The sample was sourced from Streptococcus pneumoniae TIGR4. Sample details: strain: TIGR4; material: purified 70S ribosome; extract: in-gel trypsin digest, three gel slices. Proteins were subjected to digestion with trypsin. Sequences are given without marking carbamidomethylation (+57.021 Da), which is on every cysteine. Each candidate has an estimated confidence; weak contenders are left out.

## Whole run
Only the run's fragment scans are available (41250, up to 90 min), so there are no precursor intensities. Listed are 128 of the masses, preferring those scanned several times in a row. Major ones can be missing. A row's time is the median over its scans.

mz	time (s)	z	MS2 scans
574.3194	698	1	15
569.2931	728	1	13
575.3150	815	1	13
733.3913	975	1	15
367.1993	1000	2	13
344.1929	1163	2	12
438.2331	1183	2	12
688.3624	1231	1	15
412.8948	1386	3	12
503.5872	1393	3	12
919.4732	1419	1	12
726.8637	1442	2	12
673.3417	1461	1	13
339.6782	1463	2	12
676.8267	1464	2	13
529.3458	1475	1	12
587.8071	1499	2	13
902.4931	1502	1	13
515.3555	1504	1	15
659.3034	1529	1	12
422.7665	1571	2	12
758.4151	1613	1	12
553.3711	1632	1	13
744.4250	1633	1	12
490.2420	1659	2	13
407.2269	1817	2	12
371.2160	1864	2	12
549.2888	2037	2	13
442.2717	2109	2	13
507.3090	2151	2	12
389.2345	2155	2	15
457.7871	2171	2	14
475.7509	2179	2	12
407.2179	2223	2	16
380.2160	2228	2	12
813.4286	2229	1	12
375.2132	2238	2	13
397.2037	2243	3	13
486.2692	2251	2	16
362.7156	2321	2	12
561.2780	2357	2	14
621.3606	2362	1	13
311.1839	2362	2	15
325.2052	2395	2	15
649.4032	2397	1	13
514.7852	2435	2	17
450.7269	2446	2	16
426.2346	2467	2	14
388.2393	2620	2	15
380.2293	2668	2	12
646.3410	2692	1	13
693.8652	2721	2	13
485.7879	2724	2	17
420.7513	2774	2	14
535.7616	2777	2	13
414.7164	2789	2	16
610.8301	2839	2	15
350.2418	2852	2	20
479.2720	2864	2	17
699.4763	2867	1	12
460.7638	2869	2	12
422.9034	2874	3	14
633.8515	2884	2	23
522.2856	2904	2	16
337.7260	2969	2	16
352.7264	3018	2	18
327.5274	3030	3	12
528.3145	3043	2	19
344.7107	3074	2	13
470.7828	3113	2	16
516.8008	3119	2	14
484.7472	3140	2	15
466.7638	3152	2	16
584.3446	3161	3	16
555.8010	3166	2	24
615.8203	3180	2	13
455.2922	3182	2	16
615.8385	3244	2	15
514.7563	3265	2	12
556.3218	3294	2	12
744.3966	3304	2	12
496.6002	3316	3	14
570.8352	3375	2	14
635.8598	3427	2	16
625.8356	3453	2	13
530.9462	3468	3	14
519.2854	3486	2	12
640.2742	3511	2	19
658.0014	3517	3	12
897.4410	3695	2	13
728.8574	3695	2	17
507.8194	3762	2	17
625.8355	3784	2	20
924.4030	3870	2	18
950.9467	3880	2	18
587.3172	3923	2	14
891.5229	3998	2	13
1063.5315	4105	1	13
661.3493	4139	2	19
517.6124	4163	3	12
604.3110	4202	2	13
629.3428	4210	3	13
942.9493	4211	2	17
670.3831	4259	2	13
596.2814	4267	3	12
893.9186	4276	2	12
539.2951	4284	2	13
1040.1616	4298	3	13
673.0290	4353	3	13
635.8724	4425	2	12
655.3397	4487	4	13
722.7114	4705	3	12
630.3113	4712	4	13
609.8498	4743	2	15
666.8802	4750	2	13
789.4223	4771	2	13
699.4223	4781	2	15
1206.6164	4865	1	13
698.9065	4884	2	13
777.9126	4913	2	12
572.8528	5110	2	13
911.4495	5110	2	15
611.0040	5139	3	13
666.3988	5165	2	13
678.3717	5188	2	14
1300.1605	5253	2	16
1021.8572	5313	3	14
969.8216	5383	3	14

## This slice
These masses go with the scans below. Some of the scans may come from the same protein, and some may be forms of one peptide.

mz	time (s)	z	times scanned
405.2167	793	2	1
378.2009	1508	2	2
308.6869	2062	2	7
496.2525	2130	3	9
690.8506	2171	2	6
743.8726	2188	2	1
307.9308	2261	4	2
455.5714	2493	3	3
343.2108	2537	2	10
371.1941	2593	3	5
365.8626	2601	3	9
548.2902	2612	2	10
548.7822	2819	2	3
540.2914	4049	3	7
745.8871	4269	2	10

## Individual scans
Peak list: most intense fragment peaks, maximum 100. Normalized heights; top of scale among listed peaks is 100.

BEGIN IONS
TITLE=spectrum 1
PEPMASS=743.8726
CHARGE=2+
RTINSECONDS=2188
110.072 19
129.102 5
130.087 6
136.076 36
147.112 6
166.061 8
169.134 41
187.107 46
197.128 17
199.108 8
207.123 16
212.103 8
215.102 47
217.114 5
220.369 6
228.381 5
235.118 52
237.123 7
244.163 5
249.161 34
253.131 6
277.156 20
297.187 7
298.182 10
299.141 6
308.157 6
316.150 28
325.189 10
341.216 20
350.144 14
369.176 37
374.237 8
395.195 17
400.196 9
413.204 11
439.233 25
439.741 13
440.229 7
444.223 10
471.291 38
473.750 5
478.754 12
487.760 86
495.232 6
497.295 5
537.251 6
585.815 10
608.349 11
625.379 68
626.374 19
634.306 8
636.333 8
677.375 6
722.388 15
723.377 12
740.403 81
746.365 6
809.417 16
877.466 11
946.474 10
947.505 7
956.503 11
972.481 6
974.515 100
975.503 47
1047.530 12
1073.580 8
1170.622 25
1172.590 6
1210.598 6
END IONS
Possible identities:
1) IYYTHSNHPGGLK 99%
Source protein: Large ribosomal subunit protein uL13 (rplM, A0A0H2UNF0)
Peak labels:
y5+: 471.291
imm(Y): 136.076
a2+: 249.161
b2+: 277.156
imm(H): 110.072
y8+: 809.417
y7+: 722.388
y10+: 1047.530
y6+: 608.349
y9+: 946.474
y4+: 374.237
y11+: 1210.598
y1-NH3+: 130.087
y1+: 147.112
y9++: 473.750
y1-H2O+: 129.102

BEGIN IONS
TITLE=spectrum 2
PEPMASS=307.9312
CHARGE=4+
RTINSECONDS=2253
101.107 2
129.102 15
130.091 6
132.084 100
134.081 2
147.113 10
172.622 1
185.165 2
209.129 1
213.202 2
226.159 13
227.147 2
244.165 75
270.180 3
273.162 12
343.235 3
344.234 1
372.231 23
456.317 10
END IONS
Possible identities:
1) (ac)-VSRFSGIPVPK 60%
Source protein: 2-isopropylmalate synthase (SP_1258, A0A0H2UQG5), if the peptide is right
Peak labels:
y2+: 244.165
y1-H2O+: 129.102
y1+: 147.113
y3+: 343.235
imm(K): 101.107

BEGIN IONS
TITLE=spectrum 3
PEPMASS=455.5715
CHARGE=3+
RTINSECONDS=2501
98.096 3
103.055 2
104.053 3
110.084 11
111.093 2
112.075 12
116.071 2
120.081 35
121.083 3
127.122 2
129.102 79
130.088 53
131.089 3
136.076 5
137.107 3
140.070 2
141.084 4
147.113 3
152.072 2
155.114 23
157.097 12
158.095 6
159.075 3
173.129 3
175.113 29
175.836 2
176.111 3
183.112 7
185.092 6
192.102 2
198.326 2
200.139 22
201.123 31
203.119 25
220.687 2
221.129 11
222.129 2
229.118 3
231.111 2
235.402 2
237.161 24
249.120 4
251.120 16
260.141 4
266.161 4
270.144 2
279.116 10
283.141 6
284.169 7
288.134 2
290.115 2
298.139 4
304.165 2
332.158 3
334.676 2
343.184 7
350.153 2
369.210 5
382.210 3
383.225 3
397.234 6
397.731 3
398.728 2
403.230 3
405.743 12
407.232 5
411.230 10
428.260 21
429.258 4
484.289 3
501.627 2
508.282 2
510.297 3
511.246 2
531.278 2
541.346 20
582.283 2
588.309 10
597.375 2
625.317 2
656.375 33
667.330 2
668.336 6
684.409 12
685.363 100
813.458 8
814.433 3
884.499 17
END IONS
Possible identities:
1) TTFMAKPGQVER 99%
Source protein: Large ribosomal subunit protein uL13 (rplM, A0A0H2UNF0)
Peak labels:
y6+: 685.363
imm(F): 120.081
y8+: 884.499
y5+: 588.309
y7+: 813.458
y6++: 343.184
b2-H2O+: 185.092
y6-NH3+: 668.336
y1-NH3+: 158.095
int PGQ: 283.141
y7++: 407.232
int PGQV: 382.210
imm(F) isotope: 121.083
b3-H2O+: 332.158
y3+: 403.230
imm(M): 104.053
b10++: 531.278
y2+: 304.165
int FMA: 350.153
y6-NH3++: 334.676

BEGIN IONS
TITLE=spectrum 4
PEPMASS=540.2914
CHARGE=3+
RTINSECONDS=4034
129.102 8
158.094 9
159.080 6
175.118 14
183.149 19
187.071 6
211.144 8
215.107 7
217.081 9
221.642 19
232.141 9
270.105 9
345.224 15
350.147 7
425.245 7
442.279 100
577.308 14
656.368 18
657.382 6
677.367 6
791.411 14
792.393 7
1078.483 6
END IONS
Possible identities:
1) KWYVVDATDVPLGR 99%
Source protein: Large ribosomal subunit protein uL13 (rplM, A0A0H2UNF0)
Peak labels:
y4+: 442.279
y4++: 221.642
int PL-CO: 183.149
y6+: 656.368
y3+: 345.224
y1+: 175.118
b6+: 791.411
b4+: 577.308
int TD: 217.081
b2++: 158.094
y2+: 232.141
int PL: 211.144
y4-NH3+: 425.245
int WY: 350.147
int DA: 187.071

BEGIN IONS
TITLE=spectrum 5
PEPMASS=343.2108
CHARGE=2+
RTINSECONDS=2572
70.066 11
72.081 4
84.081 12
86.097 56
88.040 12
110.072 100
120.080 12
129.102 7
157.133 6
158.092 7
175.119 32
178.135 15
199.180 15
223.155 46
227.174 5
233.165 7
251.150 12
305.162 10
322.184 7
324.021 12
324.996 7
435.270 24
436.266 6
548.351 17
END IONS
Possible identities: unknown

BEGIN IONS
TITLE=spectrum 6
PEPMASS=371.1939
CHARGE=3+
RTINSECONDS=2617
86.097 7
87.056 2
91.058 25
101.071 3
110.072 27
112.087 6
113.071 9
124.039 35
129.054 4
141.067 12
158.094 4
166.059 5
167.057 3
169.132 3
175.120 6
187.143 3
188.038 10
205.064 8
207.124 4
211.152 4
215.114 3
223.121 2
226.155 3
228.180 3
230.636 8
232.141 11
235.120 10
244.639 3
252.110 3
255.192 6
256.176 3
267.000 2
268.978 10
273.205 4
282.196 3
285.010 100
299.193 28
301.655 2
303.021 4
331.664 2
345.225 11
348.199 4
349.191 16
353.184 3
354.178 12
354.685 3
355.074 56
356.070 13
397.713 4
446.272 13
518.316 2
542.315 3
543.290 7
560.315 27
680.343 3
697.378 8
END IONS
Possible identities:
1) GM(ox)LPHNTLGR 99%
Source protein: Large ribosomal subunit protein uL13 (rplM, A0A0H2UNF0)
Peak labels:
y5+: 560.315
imm(H): 110.072
y6++: 349.191
y4+: 446.272
b2-CH4SO+: 141.067
y3+: 345.225
y2+: 232.141
y6+: 697.378
b2+: 205.064
imm(L/I): 86.097
y5-NH3+: 543.290
y1+: 175.120
imm(R-NH3): 112.087
y7++: 397.713
y1-NH3+: 158.094
y2-NH3+: 215.114
y6-NH3+: 680.343
imm(N): 87.056

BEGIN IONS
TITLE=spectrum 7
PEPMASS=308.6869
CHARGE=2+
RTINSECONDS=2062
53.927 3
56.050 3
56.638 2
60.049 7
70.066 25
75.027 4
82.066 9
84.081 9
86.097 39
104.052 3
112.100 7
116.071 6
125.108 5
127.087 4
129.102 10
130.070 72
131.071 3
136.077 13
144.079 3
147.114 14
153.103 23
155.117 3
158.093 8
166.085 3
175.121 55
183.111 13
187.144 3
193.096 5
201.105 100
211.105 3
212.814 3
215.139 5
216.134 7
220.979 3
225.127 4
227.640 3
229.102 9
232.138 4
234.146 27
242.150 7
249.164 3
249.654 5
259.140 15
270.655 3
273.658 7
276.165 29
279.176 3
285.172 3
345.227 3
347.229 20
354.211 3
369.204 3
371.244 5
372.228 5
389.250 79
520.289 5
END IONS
Possible identities: unassigned

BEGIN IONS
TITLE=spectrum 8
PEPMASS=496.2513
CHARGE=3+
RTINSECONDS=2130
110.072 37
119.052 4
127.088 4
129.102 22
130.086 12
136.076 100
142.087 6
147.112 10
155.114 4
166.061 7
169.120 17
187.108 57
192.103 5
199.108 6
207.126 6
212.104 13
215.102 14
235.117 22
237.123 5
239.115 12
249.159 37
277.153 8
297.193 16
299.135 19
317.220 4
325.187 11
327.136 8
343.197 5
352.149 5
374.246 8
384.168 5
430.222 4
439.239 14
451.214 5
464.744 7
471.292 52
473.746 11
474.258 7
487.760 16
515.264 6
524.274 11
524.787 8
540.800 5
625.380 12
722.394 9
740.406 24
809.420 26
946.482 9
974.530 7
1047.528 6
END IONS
Same neutral mass as scan 1, in a different charge state. Shared peaks include that scan's y1+, y4+, y5+, y7+, y8+, y9+, y9++ and y10+.
Possible identities:
1) IYYTHSNHPGGLK 99%
Source protein: Large ribosomal subunit protein uL13 (rplM, A0A0H2UNF0)
Peak labels:
imm(Y): 136.076
y5+: 471.292
imm(H): 110.072
a2+: 249.159
y8+: 809.420
y1-H2O+: 129.102
int HP: 235.117
int PGG: 212.104
int TH: 239.115
y1-NH3+: 130.086
y9++: 473.746
int PGGL: 325.187
y10++: 524.274
y1+: 147.112
y9+: 946.482
y7+: 722.394
int YY: 327.136
b2+: 277.153
y4+: 374.246
y9-H2O++: 464.744
y10-H2O++: 515.264
y10+: 1047.528
y3+: 317.220

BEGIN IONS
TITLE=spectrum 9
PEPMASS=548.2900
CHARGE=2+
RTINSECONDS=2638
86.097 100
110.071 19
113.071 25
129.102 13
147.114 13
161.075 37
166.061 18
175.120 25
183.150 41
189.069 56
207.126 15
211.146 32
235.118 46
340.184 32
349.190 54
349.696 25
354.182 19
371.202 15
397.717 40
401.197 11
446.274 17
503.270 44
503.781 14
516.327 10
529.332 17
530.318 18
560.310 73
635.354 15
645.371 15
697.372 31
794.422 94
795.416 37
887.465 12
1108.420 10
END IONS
Relative to scan 6, this peptide measures about 15.99 Da lighter. Recurring here: that scan's y1+, y4+, y5+, y6+, y6++ and y7++. Shifted by that mass: that scan's b2+ to 189.069.
Possible identities:
1) GMLPHNTLGR 99%
Source protein: Large ribosomal subunit protein uL13 (rplM, A0A0H2UNF0)
Peak labels:
imm(L/I): 86.097
y7+: 794.422
y5+: 560.310
b2+: 189.069
y6++: 349.190
int PH: 235.118
y7++: 397.717
a2+: 161.075
y6-H2O++: 340.184
y6+: 697.372
y1+: 175.120
imm(H): 110.071
y4+: 446.274
int PH-CO: 207.126

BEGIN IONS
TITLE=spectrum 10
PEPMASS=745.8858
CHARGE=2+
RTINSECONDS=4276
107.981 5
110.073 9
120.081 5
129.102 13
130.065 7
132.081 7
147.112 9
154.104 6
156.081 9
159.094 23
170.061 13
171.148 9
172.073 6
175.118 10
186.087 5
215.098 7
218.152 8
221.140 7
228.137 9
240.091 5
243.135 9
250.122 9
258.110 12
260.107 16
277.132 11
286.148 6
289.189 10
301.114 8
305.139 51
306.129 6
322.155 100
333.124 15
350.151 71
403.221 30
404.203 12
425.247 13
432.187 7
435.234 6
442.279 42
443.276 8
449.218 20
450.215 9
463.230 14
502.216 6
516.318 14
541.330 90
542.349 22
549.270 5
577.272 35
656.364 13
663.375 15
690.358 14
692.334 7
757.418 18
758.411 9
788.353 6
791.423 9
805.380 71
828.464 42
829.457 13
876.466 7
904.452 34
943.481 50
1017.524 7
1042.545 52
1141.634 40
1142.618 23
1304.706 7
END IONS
Compared with scan 4, the neutral mass is about 128.10 Da lighter. The peaks in common include scan 4's y1+, y4+ and y6+. Moved by the same mass: scan 4's b4+ to 449.218 (b3+ here).
Possible identities:
1) WYVVDATDVPLGR 99%
Source protein: Large ribosomal subunit protein uL13 (rplM, A0A0H2UNF0)
Peak labels:
a2+: 322.155
b2+: 350.151
y10+: 1042.545
y9+: 943.481
y8+: 828.464
y4+: 442.279
y11+: 1141.634
imm(W): 159.094
b3+: 449.218
y7+: 757.418
y4-NH3+: 425.247
y6+: 656.364
y1+: 175.118
y12+: 1304.706

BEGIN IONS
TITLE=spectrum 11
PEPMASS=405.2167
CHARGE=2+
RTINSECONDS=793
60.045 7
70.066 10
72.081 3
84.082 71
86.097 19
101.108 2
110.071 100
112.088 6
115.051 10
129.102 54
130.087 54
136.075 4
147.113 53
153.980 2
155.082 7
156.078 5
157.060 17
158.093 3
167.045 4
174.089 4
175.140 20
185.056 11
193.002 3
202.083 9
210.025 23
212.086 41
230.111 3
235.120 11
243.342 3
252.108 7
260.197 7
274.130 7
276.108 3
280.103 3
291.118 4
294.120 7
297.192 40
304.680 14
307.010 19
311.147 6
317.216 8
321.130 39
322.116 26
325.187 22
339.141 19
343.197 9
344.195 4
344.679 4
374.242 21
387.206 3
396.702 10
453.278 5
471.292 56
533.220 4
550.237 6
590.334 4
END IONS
Against scan 1, the neutral mass is about 677.31 Da lighter. The peaks in common include scan 1's y1+, y4+ and y5+.
Possible identities:
1) SNHPGGLK 99%
Source protein: Large ribosomal subunit protein uL13 (rplM, A0A0H2UNF0)
Peak labels:
imm(H): 110.071
imm(K-NH3): 84.082
y5+: 471.292
y1-H2O+: 129.102
y1-NH3+: 130.087
y1+: 147.113
b3-H2O+: 321.130
b3-NH3+: 322.116
int PGGL: 325.187
y4+: 374.242
imm(L/I): 86.097
b3+: 339.141
y6++: 304.680
int HP: 235.120
b2-NH3+: 185.056
imm(P): 70.066
int GG: 115.051
p-NH3++: 396.702
b2+: 202.083
y3+: 317.216
a1+: 60.045
int PG: 155.082
y2+: 260.197
int NH: 252.108
a3+: 311.147
b6+: 550.237
a2+: 174.089
imm(K): 101.108

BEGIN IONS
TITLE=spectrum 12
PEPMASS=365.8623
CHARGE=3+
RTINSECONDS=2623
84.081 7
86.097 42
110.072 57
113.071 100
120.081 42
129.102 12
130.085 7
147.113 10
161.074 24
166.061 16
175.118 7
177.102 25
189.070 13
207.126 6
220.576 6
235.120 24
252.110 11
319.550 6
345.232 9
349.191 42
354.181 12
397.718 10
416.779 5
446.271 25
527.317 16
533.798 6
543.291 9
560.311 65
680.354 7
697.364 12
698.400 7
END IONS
The same neutral mass as scan 9, at another charge and at about the same time. Shared peaks include that scan's b2+, y1+, y4+, y5+, y6+, y6++ and y7++.
Possible identities:
1) GMLPHNTLGR 99%
Source protein: Large ribosomal subunit protein uL13 (rplM, A0A0H2UNF0)
Peak labels:
y5+: 560.311
imm(H): 110.072
imm(L/I): 86.097
y6++: 349.191
y4+: 446.271
a2+: 161.074
int PH: 235.120
b2+: 189.070
y6+: 697.364
int HN: 252.110
y7++: 397.718
y5-NH3+: 543.291
y6-NH3+: 680.354
y1+: 175.118
int PH-CO: 207.126

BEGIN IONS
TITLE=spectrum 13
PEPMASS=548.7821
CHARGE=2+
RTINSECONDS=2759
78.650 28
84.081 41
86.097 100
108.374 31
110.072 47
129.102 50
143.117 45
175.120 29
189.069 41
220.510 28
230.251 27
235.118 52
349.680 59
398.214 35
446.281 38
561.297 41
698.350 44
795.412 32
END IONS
Compared with scan 9, this peptide measures about 0.98 Da heavier. Recurring here: that scan's b2+, y1+ and y4+. Shifted by that mass, divided by the ion's charge: scan 9's y5+ to 561.297, y6+ to 698.350, y6++ to 349.680, y7+ to 795.412, y7++ to 398.214.
Possible identities:
1) GMLPHN(deam)TLGR 95%
Source protein: Large ribosomal subunit protein uL13 (rplM, A0A0H2UNF0)
Peak labels:
imm(L/I): 86.097
y6++: 349.680
int PH: 235.118
imm(H): 110.072
y6+: 698.350
y5+: 561.297
b2+: 189.069
y4+: 446.281
y7++: 398.214
y7+: 795.412
y1+: 175.120

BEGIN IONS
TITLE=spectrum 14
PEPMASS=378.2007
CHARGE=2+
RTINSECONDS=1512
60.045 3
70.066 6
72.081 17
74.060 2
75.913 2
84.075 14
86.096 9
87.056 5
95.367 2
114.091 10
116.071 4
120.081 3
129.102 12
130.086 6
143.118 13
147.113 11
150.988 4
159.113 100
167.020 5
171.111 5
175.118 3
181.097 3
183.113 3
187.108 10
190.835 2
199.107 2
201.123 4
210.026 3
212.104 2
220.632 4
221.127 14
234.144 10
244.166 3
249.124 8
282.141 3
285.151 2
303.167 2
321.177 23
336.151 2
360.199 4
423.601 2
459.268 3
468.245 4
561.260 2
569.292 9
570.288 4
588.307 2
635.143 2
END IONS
Possible identities:
1) SVTFSSK 99%
Source protein: Cell division protein FtsX (ftsX, Q8DQH3)
Peak labels:
a2+: 159.113
y3+: 321.177
imm(V): 72.081
int TF-CO: 221.127
y1-H2O+: 129.102
y1+: 147.113
y2+: 234.144
b2+: 187.108
y5+: 569.292
int TF: 249.124
y1-NH3+: 130.086
int VT: 201.123
y4+: 468.245
a1+: 60.045
imm(F): 120.081
int VT-H2O: 183.113
y5++: 285.151
imm(T): 74.060
y3-H2O+: 303.167

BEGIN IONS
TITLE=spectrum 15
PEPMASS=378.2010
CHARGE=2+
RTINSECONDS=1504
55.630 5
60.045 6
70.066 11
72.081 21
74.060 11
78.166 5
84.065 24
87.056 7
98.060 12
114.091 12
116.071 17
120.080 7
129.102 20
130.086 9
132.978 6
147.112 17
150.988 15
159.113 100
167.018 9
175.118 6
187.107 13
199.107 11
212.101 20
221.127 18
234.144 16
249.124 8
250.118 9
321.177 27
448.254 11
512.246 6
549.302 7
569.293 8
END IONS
The same precursor as scan 14 and at about the same time. Recurring here: that scan's b2+, y1+, y2+, y3+ and y5+.
Possible identities:
1) SVTFSSK 95%
Source protein: Cell division protein FtsX (ftsX, Q8DQH3)
Peak labels:
a2+: 159.113
y3+: 321.177
imm(V): 72.081
y1-H2O+: 129.102
int TF-CO: 221.127
y1+: 147.112
y2+: 234.144
b2+: 187.107
imm(T): 74.060
y1-NH3+: 130.086
y5+: 569.293
int TF: 249.124
imm(F): 120.080
a1+: 60.045

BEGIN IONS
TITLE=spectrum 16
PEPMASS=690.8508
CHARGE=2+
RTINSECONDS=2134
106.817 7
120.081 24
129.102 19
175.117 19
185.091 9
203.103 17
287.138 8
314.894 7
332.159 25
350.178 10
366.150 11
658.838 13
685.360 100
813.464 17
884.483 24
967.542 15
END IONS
Relative to scan 3, the neutral mass is about 15.99 Da heavier. The peaks in common include scan 3's y6+, y7+ and y8+.
Possible identities:
1) TTFM(ox)AKPGQVER 90%
Source protein: Large ribosomal subunit protein uL13 (rplM, A0A0H2UNF0)
Peak labels:
y6+: 685.360
b3-H2O+: 332.159
imm(F): 120.081
y8+: 884.483
y1+: 175.117
b2+: 203.103
y7+: 813.464
b2-H2O+: 185.091
y2-NH3+: 287.138

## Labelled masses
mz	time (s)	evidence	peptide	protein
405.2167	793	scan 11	SNHPGGLK	rplM
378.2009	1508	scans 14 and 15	SVTFSSK	ftsX
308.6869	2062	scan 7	unknown	-
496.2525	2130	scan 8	IYYTHSNHPGGLK	rplM
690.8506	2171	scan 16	TTFM(ox)AKPGQVER	rplM
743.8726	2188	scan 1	IYYTHSNHPGGLK	rplM
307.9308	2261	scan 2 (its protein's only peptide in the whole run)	(ac)-VSRFSGIPVPK (uncertain)	2-isopropylmalate synthase (A0A0H2UQG5), if the peptide is right (rests on one peptide)
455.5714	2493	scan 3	TTFMAKPGQVER	rplM
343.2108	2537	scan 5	unknown	-
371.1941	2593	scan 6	GM(ox)LPHNTLGR	rplM
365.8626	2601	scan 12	GMLPHNTLGR	rplM
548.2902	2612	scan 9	GMLPHNTLGR	rplM
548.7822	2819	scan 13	GMLPHN(deam)TLGR	rplM
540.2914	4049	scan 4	KWYVVDATDVPLGR	rplM
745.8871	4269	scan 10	WYVVDATDVPLGR	rplM

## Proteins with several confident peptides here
- Scans 1, 3, 4, 6, 8, 9, 10, 11, 12, 13 and 16: 6 peptides of Large ribosomal subunit protein uL13 (rplM, A0A0H2UNF0). These scans cover residues 4-29, 75-87 and 109-118 of its 148 residues.